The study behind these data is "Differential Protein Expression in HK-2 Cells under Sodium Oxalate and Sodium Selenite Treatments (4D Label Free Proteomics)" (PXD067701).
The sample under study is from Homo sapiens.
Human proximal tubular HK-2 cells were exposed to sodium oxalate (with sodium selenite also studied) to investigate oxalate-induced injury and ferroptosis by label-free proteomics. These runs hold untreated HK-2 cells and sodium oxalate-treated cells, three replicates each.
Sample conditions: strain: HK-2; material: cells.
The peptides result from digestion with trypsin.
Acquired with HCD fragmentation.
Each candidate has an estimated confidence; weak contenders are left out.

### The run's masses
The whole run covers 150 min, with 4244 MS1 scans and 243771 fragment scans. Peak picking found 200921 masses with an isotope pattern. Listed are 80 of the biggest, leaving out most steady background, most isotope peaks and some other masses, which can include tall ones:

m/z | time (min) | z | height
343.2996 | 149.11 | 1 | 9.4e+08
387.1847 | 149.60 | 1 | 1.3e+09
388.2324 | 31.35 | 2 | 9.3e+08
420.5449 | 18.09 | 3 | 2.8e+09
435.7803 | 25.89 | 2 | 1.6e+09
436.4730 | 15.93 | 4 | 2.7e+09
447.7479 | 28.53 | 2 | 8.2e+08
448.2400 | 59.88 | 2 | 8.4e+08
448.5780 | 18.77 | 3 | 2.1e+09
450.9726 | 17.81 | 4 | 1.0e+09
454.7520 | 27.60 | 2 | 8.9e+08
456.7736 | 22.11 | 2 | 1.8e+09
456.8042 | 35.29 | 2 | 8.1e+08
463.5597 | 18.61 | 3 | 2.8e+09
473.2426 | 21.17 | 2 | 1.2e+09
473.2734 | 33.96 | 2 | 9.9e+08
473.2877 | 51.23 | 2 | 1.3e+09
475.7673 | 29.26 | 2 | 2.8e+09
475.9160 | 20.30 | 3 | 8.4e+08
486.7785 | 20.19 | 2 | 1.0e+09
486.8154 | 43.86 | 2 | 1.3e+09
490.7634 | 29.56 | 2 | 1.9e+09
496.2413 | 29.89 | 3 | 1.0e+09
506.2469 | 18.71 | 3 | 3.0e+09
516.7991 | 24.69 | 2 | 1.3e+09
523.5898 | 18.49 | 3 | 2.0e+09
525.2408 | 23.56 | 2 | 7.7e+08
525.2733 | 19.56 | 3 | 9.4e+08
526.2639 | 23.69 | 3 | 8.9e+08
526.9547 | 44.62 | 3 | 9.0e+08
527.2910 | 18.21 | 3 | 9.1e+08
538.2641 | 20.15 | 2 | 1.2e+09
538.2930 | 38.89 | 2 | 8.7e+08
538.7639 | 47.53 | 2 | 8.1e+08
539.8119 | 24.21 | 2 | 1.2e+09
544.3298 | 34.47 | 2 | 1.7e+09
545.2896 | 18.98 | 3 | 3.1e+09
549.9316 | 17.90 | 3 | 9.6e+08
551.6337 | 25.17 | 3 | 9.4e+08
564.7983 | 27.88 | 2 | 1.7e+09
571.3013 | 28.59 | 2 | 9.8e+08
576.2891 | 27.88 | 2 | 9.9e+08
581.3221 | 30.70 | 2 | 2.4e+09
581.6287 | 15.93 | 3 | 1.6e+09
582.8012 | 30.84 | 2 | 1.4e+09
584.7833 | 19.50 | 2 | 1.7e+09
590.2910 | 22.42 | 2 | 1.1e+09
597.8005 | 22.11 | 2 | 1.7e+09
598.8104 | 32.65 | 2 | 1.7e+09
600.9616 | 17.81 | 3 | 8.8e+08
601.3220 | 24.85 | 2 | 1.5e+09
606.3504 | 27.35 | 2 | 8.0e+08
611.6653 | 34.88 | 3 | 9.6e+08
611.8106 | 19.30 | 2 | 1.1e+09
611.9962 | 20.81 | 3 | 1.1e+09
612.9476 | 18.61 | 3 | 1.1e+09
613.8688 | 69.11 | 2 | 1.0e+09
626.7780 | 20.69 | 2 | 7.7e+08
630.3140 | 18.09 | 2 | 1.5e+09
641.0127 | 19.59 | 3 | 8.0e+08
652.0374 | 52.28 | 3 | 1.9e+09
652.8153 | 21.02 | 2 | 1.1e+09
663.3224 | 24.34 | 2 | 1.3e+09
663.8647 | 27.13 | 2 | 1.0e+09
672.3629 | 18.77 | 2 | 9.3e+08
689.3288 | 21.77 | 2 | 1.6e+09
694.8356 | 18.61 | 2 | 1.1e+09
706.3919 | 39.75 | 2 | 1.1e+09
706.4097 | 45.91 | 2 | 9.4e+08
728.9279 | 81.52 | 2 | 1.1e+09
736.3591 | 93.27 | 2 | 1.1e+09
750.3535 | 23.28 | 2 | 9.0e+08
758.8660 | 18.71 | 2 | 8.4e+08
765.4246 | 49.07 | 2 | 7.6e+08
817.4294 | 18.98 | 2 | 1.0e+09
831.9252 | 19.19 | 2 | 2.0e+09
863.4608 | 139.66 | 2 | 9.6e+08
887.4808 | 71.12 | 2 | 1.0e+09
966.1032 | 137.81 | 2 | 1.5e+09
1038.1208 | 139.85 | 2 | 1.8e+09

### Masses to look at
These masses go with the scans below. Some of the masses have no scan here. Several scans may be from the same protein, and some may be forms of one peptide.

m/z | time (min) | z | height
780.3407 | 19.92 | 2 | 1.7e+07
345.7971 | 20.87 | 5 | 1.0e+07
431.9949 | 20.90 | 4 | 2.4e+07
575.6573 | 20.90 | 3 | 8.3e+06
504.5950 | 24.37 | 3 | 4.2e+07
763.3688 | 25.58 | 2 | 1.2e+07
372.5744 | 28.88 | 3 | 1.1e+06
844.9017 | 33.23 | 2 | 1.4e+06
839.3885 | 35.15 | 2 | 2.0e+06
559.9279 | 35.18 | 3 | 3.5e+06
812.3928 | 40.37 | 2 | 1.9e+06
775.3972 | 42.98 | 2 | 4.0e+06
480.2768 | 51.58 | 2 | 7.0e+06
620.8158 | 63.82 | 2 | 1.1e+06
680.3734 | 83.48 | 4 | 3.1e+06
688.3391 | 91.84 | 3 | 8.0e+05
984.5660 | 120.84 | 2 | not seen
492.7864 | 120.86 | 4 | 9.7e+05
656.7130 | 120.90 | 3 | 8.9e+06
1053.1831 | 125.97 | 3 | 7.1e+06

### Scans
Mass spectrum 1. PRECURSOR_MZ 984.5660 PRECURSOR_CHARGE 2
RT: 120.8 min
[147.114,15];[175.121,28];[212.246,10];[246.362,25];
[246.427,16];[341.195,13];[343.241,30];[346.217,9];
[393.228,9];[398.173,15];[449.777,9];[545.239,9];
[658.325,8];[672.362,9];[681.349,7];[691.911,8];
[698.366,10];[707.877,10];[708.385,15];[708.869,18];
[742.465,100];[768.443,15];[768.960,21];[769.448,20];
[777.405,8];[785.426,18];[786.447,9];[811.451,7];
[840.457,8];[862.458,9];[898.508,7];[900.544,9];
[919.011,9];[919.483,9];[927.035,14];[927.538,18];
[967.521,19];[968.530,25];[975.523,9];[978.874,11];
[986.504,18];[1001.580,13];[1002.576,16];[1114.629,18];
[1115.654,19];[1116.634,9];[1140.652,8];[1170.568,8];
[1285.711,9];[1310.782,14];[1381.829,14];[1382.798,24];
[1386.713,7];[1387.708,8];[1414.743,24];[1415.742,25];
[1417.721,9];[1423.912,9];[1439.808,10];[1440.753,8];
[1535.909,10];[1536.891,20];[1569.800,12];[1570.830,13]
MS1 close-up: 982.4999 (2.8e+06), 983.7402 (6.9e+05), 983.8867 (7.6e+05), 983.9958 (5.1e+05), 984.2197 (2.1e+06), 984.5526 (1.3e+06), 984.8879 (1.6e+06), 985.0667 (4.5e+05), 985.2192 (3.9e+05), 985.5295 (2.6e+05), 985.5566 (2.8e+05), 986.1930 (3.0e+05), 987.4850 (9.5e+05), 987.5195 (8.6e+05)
What each peak is: 147.11 -> y1 +K, 343.24 -> y3 +PV, 1310.78 -> y11, 927.04 -> y16++, 398.17 -> b4, 545.24 -> b5 +F, 658.33 -> b6 +L, 1170.57 -> b10, 927.54 -> y16++ isotope
Match: DPNAFLFDHLLTLKPVK
Assignment confidence: high

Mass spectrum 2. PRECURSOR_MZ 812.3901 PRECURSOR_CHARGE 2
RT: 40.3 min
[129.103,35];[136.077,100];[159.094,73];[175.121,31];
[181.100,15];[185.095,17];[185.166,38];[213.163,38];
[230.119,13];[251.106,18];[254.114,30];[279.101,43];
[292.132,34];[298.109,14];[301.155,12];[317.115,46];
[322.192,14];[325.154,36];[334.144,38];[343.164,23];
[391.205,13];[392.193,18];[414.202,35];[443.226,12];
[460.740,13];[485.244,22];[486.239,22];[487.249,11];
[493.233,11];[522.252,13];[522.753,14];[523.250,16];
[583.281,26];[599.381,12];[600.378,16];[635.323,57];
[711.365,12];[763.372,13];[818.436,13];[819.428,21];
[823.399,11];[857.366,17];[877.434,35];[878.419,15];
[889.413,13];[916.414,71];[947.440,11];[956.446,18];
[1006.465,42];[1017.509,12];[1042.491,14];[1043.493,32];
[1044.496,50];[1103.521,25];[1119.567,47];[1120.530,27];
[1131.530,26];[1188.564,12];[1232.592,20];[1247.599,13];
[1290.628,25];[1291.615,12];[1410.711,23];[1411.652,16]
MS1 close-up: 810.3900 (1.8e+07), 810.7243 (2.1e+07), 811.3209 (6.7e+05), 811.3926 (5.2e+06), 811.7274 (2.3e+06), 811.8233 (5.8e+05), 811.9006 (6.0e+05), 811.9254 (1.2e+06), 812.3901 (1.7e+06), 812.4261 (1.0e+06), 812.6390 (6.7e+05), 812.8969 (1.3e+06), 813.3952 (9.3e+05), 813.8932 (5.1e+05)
What each peak is: 334.14 -> y2 +WE, 916.41 -> y8, 1044.50 -> y9 +K, 522.75 -> y9++, 1131.53 -> y10 +S, 1232.59 -> y11 +T, 279.10 -> b2 +YD, 493.23 -> b4 +LT, 1290.63 -> b12, 443.23 -> b8-NH3++, 1043.49 -> b10-NH3, 522.25 -> b10-NH3++, 251.11 -> a2, 136.08 -> immonium Y, 159.09 -> immonium W, 523.25 -> y9++ isotope
Match: YDLTSKPPGTTEWE
Assignment confidence: moderate

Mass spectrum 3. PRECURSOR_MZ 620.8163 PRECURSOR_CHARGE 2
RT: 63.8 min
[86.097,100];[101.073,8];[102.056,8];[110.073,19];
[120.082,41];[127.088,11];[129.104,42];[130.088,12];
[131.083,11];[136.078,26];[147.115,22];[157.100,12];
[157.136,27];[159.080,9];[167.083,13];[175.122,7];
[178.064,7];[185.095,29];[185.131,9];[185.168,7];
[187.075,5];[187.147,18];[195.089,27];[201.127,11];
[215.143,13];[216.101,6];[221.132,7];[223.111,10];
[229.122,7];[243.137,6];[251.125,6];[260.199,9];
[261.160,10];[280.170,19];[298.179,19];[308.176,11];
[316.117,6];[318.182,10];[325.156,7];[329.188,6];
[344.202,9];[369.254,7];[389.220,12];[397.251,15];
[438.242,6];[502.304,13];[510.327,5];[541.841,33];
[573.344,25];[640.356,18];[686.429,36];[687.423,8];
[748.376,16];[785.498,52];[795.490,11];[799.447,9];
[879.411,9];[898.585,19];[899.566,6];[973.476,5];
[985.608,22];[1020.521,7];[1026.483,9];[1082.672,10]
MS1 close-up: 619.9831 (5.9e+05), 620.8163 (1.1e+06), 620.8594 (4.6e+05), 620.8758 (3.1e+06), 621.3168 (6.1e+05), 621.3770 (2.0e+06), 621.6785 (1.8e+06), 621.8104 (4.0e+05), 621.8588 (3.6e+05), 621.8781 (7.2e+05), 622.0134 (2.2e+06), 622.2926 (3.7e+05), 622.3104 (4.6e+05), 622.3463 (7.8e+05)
What each peak is: 147.12 -> y1 +K, 261.16 -> y2 +N, 748.38 -> y7, 879.41 -> y8 +M, 1026.48 -> y9 +F, 215.14 -> b2 +LT, 129.10 -> y1-H2O, 130.09 -> y1-NH3, 344.20 -> b3-H2O, 187.15 -> a2, 86.10 -> immonium L/I, 102.06 -> immonium E, 120.08 -> immonium F
Match: LTFMGMAVENK
Assignment confidence: high

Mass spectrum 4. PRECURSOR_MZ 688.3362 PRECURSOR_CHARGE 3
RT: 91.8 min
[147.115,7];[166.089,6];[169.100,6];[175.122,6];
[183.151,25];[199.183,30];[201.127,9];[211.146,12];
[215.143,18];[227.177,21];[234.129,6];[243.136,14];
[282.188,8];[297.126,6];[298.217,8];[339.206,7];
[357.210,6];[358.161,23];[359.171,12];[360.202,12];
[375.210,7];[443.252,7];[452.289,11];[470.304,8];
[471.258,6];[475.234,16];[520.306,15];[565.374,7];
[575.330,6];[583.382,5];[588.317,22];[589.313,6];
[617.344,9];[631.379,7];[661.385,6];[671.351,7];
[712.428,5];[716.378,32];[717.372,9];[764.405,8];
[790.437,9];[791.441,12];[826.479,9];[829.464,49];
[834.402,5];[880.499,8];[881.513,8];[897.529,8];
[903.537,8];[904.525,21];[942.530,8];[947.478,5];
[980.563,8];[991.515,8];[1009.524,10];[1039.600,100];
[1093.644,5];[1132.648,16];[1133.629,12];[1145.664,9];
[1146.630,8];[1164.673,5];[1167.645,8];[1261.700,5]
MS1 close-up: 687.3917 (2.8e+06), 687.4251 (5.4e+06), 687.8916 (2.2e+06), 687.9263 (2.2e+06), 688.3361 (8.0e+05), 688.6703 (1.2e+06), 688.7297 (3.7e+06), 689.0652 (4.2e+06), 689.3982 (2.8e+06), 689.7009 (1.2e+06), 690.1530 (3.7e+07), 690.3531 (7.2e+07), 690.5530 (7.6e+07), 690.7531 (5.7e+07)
What each peak is: 175.12 -> y1 +R, 617.34 -> y5, 1009.52 -> y9, 375.21 -> b3 +NFL, 991.52 -> y9-H2O, 234.13 -> a2
Match: NFLYDIAGC[Carbamidomethyl]SGTFTVQNR
Assignment confidence: high
Likely also present: IIAATIENAQPILQIDNAR (3+, m/z 688.73): 227.18 -> b2, 298.22 -> b3, 470.30 -> b5, 475.23 -> y4, 588.32 -> y5, 716.38 -> y6, 826.48 -> b8, 829.46 -> y7, 1039.60 -> y9

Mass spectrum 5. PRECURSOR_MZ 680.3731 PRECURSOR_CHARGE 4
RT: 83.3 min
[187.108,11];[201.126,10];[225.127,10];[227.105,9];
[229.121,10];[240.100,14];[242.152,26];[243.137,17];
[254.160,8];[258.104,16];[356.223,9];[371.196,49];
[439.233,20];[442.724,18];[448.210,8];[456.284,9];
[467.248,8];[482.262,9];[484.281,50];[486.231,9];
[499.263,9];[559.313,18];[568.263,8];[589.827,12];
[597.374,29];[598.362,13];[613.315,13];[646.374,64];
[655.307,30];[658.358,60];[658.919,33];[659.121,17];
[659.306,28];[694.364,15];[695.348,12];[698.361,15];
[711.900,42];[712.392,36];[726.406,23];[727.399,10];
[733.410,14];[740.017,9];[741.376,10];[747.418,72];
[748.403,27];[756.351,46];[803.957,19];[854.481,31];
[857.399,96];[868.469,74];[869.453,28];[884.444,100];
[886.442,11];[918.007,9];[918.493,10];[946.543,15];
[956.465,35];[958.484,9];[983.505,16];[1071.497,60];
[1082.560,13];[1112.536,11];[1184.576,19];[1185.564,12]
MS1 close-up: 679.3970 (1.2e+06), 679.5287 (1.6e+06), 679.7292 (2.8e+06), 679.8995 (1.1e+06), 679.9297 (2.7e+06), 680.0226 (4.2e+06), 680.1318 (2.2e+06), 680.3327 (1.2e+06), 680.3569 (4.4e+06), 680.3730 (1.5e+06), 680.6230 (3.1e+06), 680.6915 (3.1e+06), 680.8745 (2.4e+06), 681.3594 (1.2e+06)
What each peak is: 448.21 -> y4, 884.44 -> y8, 442.72 -> y8++, 983.51 -> y9 +V, 1112.54 -> y10 +E, 613.32 -> y11++ +L, 254.16 -> b2 +PR, 589.83 -> b11++, 646.37 -> b12++ +L, 711.90 -> b13++ +M, 747.42 -> b14++ +A, 803.96 -> b15++ +L, 868.47 -> b16++ +E, 918.01 -> b17++ +V
Match: PRPPRPEPPPGLMALEVPEPLGEDK
Assignment confidence: high

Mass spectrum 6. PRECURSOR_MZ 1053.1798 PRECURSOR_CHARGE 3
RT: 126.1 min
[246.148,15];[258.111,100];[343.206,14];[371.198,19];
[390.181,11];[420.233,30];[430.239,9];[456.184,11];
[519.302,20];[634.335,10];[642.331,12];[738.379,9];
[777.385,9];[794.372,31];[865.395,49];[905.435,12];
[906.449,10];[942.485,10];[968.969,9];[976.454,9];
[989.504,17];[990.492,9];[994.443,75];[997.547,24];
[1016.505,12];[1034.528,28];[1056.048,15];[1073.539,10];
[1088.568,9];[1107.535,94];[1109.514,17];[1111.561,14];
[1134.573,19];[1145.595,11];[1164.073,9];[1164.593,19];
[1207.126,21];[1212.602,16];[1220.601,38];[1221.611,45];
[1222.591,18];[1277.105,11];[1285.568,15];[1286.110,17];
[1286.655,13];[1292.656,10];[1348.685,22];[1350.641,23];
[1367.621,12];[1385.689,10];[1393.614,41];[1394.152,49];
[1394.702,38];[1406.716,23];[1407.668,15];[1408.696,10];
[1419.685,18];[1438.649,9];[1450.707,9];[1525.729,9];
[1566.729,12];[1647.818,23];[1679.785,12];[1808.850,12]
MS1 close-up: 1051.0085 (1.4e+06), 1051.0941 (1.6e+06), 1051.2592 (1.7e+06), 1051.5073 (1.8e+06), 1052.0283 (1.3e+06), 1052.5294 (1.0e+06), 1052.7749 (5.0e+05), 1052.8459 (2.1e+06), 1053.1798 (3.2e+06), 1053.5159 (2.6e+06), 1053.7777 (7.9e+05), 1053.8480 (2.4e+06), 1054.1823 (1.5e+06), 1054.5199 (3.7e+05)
What each peak is: 420.23 -> y3 +C[Carbamidomethyl]LK, 519.30 -> y4 +V, 634.34 -> y5 +D, 794.37 -> y6 +C[Carbamidomethyl], 865.40 -> y7 +A, 994.44 -> y8 +E, 1107.54 -> y9 +I, 1220.60 -> y10 +I, 1348.69 -> y11 +Q, 1419.69 -> y12 +A, 1647.82 -> y14 +DL, 942.49 -> y16++ +HV, 1056.05 -> y19++ +GGL, 1164.07 -> y21++ +SE, 1221.61 -> y22++ +N[Deamidated], 1286.11 -> y23++ +E, 1350.64 -> y24++ +E, 1394.15 -> y25++ +S, 1450.71 -> y26++ +I, 258.11 -> b3 +GAE, 371.20 -> b4 +I, 905.44 -> b18++, 990.49 -> y17-NH3++, 1111.56 -> y20-H2O++, 1212.60 -> y22-H2O++, 1277.11 -> y23-H2O++, 1393.61 -> b14-H2O, 1073.54 -> b21-H2O++
Match: GAEISEEN[Deamidated]SEGGLHVDLAQIIEAC[Carbamidomethyl]DVC[Carbamidomethyl]LK
Assignment confidence: high

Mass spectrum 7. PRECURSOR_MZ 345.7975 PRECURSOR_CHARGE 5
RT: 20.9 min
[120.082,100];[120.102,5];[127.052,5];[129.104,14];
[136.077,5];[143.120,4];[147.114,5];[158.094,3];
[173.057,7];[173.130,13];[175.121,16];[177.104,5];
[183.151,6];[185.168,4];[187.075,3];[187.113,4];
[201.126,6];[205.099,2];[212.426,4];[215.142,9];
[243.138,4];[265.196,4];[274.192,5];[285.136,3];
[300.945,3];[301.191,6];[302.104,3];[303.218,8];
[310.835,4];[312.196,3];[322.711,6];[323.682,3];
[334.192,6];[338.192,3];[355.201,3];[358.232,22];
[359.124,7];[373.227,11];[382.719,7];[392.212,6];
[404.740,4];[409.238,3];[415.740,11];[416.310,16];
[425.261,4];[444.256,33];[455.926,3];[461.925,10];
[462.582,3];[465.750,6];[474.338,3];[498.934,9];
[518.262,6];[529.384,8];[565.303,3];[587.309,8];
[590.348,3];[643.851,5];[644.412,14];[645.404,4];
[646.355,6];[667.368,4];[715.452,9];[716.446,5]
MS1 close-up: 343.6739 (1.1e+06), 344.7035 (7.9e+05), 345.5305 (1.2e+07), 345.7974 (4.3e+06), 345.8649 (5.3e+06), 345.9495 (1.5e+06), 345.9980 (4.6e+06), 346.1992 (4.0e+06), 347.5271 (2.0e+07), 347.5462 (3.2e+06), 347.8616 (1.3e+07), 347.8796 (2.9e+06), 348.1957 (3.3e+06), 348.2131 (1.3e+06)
What each peak is: 175.12 -> y1 +R, 274.19 -> y2 +V, 518.26 -> y4 +DE, 646.36 -> y5 +K, 323.68 -> y5++, 392.21 -> y6++ +H, 465.75 -> y7++ +F, 310.84 -> y7+++, 587.31 -> y9++ +KD, 643.85 -> y10++ +L, 461.93 -> y11+++ +P, 158.09 -> y1-NH3, 185.17 -> a2, 120.08 -> immonium F
Match: VIEPLKDFHKDEVR
Assignment confidence: very high

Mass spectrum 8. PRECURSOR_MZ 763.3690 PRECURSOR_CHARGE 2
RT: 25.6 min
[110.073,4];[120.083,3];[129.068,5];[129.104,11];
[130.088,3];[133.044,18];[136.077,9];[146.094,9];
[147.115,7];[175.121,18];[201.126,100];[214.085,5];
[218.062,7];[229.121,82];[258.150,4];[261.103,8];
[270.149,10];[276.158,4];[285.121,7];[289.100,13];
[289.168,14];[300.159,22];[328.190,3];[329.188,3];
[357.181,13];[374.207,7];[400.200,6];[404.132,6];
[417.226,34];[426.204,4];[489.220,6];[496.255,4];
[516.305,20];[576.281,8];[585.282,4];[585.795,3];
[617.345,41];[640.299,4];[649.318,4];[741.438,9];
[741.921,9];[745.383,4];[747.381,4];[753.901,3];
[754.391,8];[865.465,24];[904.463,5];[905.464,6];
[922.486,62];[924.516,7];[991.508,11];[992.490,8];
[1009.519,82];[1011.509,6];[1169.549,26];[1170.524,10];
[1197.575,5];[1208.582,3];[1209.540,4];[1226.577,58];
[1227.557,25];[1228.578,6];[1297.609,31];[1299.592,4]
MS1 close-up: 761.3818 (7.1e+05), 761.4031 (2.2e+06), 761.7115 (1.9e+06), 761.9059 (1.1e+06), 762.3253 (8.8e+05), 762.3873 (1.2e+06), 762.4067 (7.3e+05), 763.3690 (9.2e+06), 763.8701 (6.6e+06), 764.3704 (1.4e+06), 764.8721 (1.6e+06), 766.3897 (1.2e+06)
Relative to scan 4, this peptide measures about 537.26 Da lighter. The peaks in common include that scan's y1, y5 and y9.
What each peak is: 175.12 -> y1 +R, 289.17 -> y2 +N, 417.23 -> y3 +Q, 617.35 -> y5 +TV, 865.47 -> y7 +TF, 922.49 -> y8 +G, 1009.52 -> y9 +S, 1169.55 -> y10 +C[Carbamidomethyl], 585.28 -> y10++, 1226.58 -> y11 +G, 1297.61 -> y12 +A, 229.12 -> b2 +DI, 300.16 -> b3 +A, 357.18 -> b4 +G, 400.20 -> y3-NH3, 747.38 -> y6-NH3, 905.46 -> y8-NH3, 991.51 -> y9-H2O, 992.49 -> y9-NH3, 496.26 -> y9-H2O++, 1209.54 -> y11-NH3, 640.30 -> y12-H2O++, 201.13 -> a2, 329.19 -> a4, 129.07 -> AG internal, 218.06 -> GC[Carbamidomethyl] internal, 289.10 -> AGC[Carbamidomethyl] internal, 120.08 -> immonium F, 133.04 -> immonium C(cam)
Match: DIAGC[Carbamidomethyl]SGTFTVQNR
Assignment confidence: very high

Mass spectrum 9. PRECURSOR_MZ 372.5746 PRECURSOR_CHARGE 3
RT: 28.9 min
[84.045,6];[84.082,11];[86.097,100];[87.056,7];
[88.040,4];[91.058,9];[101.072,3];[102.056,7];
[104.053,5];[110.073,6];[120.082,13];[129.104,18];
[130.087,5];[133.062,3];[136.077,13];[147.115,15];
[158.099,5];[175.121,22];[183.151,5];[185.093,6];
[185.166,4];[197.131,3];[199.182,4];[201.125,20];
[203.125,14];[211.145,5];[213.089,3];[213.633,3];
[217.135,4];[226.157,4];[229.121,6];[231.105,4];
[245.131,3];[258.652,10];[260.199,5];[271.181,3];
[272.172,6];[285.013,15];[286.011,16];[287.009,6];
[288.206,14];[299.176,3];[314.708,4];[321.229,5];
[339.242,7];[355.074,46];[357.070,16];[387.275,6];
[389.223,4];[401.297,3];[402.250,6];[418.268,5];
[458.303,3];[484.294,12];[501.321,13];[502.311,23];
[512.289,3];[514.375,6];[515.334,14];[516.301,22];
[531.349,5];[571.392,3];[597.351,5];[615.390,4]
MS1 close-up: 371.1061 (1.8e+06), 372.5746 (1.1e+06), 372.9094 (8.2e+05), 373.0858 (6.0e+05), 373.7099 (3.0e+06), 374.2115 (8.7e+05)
What each peak is: 175.12 -> y1 +R, 288.21 -> y2 +I, 387.28 -> y3 +V, 501.32 -> y4 +N, 226.16 -> b2 +KP, 339.24 -> b3 +I, 502.31 -> b4 +Y, 615.39 -> b5 +I, 271.18 -> y2-NH3, 321.23 -> b3-H2O, 484.29 -> b4-H2O, 84.08 -> immonium K-NH3, 86.10 -> immonium L/I, 87.06 -> immonium N, 136.08 -> immonium Y
Match: KPIYINVIR
Assignment confidence: high

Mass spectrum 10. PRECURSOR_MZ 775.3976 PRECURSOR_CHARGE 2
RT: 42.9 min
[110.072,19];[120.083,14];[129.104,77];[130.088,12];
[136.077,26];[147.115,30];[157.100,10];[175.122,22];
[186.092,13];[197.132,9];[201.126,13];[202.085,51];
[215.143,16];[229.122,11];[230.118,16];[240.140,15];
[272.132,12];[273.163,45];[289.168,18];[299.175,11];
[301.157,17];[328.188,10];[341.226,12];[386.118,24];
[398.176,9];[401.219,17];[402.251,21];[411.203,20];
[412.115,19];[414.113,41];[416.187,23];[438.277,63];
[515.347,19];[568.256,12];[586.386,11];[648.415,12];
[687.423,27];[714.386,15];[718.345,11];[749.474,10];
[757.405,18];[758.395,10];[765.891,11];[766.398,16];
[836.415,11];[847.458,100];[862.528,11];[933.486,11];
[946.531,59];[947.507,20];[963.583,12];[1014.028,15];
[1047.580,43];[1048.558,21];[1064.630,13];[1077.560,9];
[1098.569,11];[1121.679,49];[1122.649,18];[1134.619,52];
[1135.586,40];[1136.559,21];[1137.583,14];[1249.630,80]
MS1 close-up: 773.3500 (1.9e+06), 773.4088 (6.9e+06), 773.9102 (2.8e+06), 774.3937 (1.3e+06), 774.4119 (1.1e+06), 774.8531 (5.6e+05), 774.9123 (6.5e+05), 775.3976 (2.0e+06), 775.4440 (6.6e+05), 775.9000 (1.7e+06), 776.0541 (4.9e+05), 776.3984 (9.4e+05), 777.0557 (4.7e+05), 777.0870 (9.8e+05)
What each peak is: 175.12 -> y1 +R, 289.17 -> y2 +N, 402.25 -> y3 +L, 515.35 -> y4 +L, 586.39 -> y5 +A, 687.42 -> y6 +T, 847.46 -> y7 +C[Carbamidomethyl], 946.53 -> y8 +V, 1047.58 -> y9 +T, 1134.62 -> y10 +S, 1249.63 -> y11 +D, 202.09 -> b3 +SGG, 301.16 -> b4 +V, 416.19 -> b5 +D, 272.13 -> y2-NH3, 398.18 -> b5-H2O, 766.40 -> p-H2O++, 341.23 -> LLN internal
Match: SGGVDSTVC[Carbamidomethyl]TALLNR
Assignment confidence: very high

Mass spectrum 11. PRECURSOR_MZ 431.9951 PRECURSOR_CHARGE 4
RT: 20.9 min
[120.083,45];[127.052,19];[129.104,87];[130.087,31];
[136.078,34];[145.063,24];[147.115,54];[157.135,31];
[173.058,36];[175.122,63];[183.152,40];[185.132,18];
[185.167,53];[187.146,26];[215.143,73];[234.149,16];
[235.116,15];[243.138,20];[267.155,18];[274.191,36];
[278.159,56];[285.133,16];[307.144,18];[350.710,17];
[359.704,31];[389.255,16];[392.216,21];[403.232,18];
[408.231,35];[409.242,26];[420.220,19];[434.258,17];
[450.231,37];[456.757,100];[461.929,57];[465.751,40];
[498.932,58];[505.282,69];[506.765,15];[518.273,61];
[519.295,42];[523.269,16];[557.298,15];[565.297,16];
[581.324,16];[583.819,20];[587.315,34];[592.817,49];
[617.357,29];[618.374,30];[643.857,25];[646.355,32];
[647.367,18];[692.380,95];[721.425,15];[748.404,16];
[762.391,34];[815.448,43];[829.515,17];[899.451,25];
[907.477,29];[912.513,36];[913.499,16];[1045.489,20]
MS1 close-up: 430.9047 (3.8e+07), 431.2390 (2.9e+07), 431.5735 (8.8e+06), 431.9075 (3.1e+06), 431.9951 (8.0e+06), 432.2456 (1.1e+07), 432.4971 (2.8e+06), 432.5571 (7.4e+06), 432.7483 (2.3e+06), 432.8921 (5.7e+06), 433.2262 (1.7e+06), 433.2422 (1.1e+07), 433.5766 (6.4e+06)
The same neutral mass as scan 7, at another charge and at about the same time. Recurring here: scan 7's y2, y4, y5, y6++, y7++, y9++, y10++ and y11+++.
What each peak is: 175.12 -> y1 +R, 274.19 -> y2 +V, 403.23 -> y3 +E, 518.27 -> y4 +D, 646.36 -> y5 +K, 392.22 -> y6++ +H, 465.75 -> y7++ +F, 523.27 -> y8++ +D, 587.32 -> y9++ +K, 643.86 -> y10++ +L, 692.38 -> y11++ +P, 461.93 -> y11+++, 748.40 -> y12-NH3++, 185.17 -> a2, 120.08 -> immonium F
Match: VIEPLKDFHKDEVR
Assignment confidence: very high

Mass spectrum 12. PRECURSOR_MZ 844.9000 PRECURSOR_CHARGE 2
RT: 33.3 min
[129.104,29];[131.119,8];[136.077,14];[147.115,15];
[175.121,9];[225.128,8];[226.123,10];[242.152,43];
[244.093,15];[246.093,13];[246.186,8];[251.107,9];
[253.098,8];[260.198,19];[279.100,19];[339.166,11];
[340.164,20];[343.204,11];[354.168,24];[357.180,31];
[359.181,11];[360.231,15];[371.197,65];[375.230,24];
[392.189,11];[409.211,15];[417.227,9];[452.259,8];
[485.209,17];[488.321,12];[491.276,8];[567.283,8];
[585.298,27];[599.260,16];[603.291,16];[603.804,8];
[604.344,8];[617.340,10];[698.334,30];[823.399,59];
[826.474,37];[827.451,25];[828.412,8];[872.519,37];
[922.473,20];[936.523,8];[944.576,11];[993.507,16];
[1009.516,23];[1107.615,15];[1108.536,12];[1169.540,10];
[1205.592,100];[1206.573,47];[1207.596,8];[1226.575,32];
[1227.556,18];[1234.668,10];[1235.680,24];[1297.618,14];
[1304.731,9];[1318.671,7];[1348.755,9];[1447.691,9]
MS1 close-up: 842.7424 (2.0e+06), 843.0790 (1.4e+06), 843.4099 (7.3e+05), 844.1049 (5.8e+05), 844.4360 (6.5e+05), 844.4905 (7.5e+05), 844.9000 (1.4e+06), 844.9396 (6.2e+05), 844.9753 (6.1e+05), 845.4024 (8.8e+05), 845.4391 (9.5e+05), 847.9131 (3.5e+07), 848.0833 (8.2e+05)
Relative to scan 8, this peptide measures about 163.06 Da heavier. Recurring here: scan 8's y1, y3, y5, y8, y9, y10, y11 and y12. Moved by the same mass: that scan's b2 to 392.19 (b3 here).
What each peak is: 175.12 -> y1 +R, 417.23 -> y3 +QN, 617.34 -> y5 +TV, 922.47 -> y8 +GTF, 1009.52 -> y9 +S, 1169.54 -> y10 +C[Carbamidomethyl], 1226.58 -> y11 +G, 1297.62 -> y12 +A, 279.10 -> b2 +YD, 392.19 -> b3 +I, 251.11 -> a2, 136.08 -> immonium Y
Match: YDIAGC[Carbamidomethyl]SGTFTVQNR
Assignment confidence: high

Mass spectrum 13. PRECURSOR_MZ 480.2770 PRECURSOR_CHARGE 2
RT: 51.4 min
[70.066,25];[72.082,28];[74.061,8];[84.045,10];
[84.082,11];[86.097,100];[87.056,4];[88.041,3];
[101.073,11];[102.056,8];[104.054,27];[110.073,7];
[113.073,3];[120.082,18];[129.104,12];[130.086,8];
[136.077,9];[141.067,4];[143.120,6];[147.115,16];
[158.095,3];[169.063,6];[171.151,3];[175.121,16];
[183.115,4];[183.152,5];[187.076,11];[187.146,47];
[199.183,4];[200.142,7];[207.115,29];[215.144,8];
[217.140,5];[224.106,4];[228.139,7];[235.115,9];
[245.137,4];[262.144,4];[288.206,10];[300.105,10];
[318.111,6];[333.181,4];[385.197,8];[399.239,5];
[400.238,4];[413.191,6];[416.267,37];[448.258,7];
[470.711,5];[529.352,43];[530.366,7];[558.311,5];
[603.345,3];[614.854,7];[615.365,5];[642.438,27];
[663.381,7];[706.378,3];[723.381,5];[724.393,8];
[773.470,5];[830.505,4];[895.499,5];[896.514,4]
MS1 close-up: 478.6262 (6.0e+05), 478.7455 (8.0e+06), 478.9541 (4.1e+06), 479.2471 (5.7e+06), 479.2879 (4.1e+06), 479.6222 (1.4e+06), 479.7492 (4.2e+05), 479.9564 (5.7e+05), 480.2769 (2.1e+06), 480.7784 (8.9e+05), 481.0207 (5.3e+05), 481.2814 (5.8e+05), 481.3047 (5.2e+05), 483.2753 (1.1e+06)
What each peak is: 175.12 -> y1 +R, 288.21 -> y2 +L, 416.27 -> y3 +Q, 529.35 -> y4 +I, 642.44 -> y5 +L, 773.47 -> y6 +M, 830.51 -> y7 +G, 187.08 -> b2 +EG, 158.10 -> y1-NH3, 399.24 -> y3-NH3, 169.06 -> b2-H2O, 300.11 -> b3-H2O, 413.19 -> b4-H2O, 102.06 -> a1, 217.14 -> ML-CO internal, 245.14 -> ML internal, 84.05 -> immonium E-H2O, 86.10 -> immonium L/I, 101.07 -> immonium Q, 104.05 -> immonium M
Match: EGMLIQLR
Assignment confidence: very high

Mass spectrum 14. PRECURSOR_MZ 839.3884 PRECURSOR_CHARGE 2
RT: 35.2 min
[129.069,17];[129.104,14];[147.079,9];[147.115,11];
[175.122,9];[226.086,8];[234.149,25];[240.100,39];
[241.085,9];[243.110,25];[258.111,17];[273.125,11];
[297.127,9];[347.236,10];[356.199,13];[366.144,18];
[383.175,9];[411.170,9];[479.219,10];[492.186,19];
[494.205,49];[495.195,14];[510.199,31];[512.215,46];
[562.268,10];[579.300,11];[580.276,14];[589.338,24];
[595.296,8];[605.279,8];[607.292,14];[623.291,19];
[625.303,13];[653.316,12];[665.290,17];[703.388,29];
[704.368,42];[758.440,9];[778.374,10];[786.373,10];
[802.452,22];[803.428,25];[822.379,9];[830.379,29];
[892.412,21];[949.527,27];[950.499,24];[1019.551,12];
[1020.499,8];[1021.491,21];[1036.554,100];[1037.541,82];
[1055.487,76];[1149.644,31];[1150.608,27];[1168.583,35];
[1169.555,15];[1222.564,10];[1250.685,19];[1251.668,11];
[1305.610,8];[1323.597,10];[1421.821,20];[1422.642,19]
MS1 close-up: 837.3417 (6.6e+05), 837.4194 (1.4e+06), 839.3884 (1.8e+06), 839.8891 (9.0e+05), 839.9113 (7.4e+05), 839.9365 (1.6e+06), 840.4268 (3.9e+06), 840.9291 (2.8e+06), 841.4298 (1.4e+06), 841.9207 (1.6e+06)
What each peak is: 175.12 -> y1 +R, 665.29 -> y5, 778.37 -> y6 +L, 892.41 -> y7 +N, 1055.49 -> y8 +Y, 1168.58 -> y9 +I, 1305.61 -> y10 +H, 653.32 -> y10++, 510.20 -> b4, 623.29 -> b5 +I, 226.09 -> b2-H2O, 492.19 -> b4-H2O, 605.28 -> b5-H2O, 830.38 -> p-H2O++
Match: ENEHIYNLWC[Carbamidomethyl]SGR
Assignment confidence: very high

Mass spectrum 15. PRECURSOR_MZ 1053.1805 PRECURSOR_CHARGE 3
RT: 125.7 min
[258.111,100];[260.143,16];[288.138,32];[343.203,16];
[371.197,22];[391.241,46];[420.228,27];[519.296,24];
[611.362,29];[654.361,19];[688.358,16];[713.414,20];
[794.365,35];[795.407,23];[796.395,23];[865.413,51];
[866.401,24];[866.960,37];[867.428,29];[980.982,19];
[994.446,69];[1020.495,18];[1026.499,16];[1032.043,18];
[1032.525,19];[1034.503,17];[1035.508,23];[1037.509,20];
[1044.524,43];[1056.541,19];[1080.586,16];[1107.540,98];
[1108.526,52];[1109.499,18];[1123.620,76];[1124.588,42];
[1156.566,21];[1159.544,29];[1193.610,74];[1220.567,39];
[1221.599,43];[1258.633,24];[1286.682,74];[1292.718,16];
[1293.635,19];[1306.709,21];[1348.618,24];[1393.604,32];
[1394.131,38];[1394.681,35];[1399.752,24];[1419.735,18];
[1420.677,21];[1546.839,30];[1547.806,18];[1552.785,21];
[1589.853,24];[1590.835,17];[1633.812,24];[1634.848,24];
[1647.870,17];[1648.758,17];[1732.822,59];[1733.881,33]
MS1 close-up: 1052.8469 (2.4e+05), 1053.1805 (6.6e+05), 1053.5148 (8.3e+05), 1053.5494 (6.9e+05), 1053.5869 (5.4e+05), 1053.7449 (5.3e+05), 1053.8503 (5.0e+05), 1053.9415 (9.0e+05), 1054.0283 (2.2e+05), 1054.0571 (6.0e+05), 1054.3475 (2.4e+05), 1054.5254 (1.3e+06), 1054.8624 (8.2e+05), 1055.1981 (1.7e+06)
Same precursor as scan 6 and at about the same time. A modification may sit on another residue here, which would move the fragments between the two sites. Recurring here: that scan's y3, y4, y6, y7, y8, y9, y22++ and y25++.
What each peak is: 420.23 -> y3 +C[Carbamidomethyl]LK, 519.30 -> y4 +V, 794.37 -> y6 +C[Carbamidomethyl]D, 865.41 -> y7 +A, 994.45 -> y8 +E, 1107.54 -> y9 +I, 1420.68 -> y12 +AQ[Deamidated]I, 1056.54 -> y19++, 1221.60 -> y22++ +NSE, 1394.13 -> y25++ +SEE, 258.11 -> b3 +GAE, 371.20 -> b4 +I, 1393.60 -> b14-NH3, 343.20 -> a4
Match: GAEISEENSEGGLHVDLAQ[Deamidated]IIEAC[Carbamidomethyl]DVC[Carbamidomethyl]LK
Assignment confidence: moderate
Other contenders: GAEISEENSEGGLHVDLAQIIEAC[Carbamidomethyl]DVC[Carbamidomethyl]LK with an M+1 precursor, very low; GAEISEEN[Deamidated]SEGGLHVDLAQIIEAC[Carbamidomethyl]DVC[Carbamidomethyl]LK, very low

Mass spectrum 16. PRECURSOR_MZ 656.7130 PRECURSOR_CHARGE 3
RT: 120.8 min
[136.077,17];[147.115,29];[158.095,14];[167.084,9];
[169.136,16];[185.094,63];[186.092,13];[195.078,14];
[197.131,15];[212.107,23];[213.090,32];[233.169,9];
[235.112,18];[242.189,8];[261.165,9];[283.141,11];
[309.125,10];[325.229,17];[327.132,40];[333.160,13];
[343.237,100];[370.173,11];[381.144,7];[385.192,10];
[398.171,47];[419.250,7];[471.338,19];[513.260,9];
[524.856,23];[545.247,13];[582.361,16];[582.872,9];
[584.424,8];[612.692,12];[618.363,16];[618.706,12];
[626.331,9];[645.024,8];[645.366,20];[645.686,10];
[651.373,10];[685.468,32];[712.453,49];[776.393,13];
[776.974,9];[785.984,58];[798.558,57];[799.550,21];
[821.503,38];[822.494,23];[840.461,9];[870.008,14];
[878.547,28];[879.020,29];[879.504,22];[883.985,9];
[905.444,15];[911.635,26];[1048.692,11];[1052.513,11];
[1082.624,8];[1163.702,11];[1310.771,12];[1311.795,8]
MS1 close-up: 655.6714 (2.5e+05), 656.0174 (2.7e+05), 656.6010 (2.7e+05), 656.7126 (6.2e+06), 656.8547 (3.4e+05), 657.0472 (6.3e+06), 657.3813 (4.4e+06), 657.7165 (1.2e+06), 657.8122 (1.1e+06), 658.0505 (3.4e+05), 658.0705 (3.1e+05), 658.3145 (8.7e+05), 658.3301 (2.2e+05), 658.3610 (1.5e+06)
The same neutral mass as scan 1, in a different charge state and at about the same time. Shared peaks include scan 1's b4, b5, y1, y3 and y11.
What each peak is: 147.12 -> y1 +K, 343.24 -> y3 +PV, 471.34 -> y4 +K, 584.42 -> y5 +L, 685.47 -> y6 +T, 798.56 -> y7 +L, 911.64 -> y8 +L, 1048.69 -> y9 +H, 524.86 -> y9++, 1163.70 -> y10 +D, 582.36 -> y10++, 1310.77 -> y11 +F, 712.45 -> y12++ +L, 785.98 -> y13++ +F, 821.50 -> y14++ +A, 213.09 -> b2 +DP, 327.13 -> b3 +N, 398.17 -> b4 +A, 545.25 -> b5 +F, 325.23 -> y3-H2O, 776.97 -> y13-H2O++, 870.01 -> y15-NH3++, 195.08 -> b2-H2O, 309.13 -> b3-H2O, 381.14 -> b4-NH3, 185.09 -> a2, 169.14 -> PV-CO internal, 197.13 -> PV internal, 212.11 -> PN internal, 233.17 -> FL-CO internal, 242.19 -> LK internal, 261.17 -> FL internal, 283.14 -> PNA internal, 333.16 -> NAF internal
Match: DPNAFLFDHLLTLKPVK
Assignment confidence: very high

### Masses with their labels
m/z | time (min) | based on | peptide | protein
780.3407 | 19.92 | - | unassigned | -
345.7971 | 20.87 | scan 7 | VIEPLKDFHKDEVR | GMPS
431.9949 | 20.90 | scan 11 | VIEPLKDFHKDEVR | GMPS
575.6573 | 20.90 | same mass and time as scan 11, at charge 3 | VIEPLKDFHKDEVR | GMPS
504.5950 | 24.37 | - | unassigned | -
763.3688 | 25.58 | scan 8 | DIAGC[Carbamidomethyl]SGTFTVQNR | GMPS
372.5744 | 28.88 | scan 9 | KPIYINVIR | HS2ST1
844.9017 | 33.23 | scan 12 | YDIAGC[Carbamidomethyl]SGTFTVQNR | GMPS
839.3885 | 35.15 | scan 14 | ENEHIYNLWC[Carbamidomethyl]SGR | CCDC47
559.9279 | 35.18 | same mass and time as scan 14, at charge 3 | ENEHIYNLWC[Carbamidomethyl]SGR | CCDC47
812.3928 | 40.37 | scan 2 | YDLTSKPPGTTEWE (uncertain) | GMPS, if the peptide is right
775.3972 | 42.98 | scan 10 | SGGVDSTVC[Carbamidomethyl]TALLNR | GMPS
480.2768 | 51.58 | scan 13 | EGMLIQLR | CCDC47
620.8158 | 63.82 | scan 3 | LTFMGMAVENK | EIF3M
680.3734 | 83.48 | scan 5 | PRPPRPEPPPGLMALEVPEPLGEDK | RBM42
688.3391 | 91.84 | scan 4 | NFLYDIAGC[Carbamidomethyl]SGTFTVQNR | GMPS
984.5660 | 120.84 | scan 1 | DPNAFLFDHLLTLKPVK | EIF3M
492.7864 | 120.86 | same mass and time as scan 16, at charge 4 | DPNAFLFDHLLTLKPVK | EIF3M
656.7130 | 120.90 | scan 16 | DPNAFLFDHLLTLKPVK | EIF3M
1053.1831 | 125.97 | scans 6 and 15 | GAEISEEN[Deamidated]SEGGLHVDLAQIIEAC[Carbamidomethyl]DVC[Carbamidomethyl]LK | EIF3M

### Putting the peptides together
- Scans 1, 3, 6 and 16: 3 peptides of Eukaryotic translation initiation factor 3 subunit M (EIF3M, Q7L2H7). These scans cover residues 26-54, 214-230 and 280-290 of its 374 residues. Scan 15 may belong here too.
- Scans 4, 7, 8, 10, 11 and 12: 5 peptides of GMP synthase [glutamine-hydrolyzing] (GMPS, P49915). These scans cover residues 205-222, 244-258 and 407-420 of its 693 residues. Scan 2 may belong here too.
- Scans 13 and 14: 2 peptides of PAT complex subunit CCDC47 (CCDC47, Q96A33). These scans cover residues 200-212 and 216-223 of its 483 residues.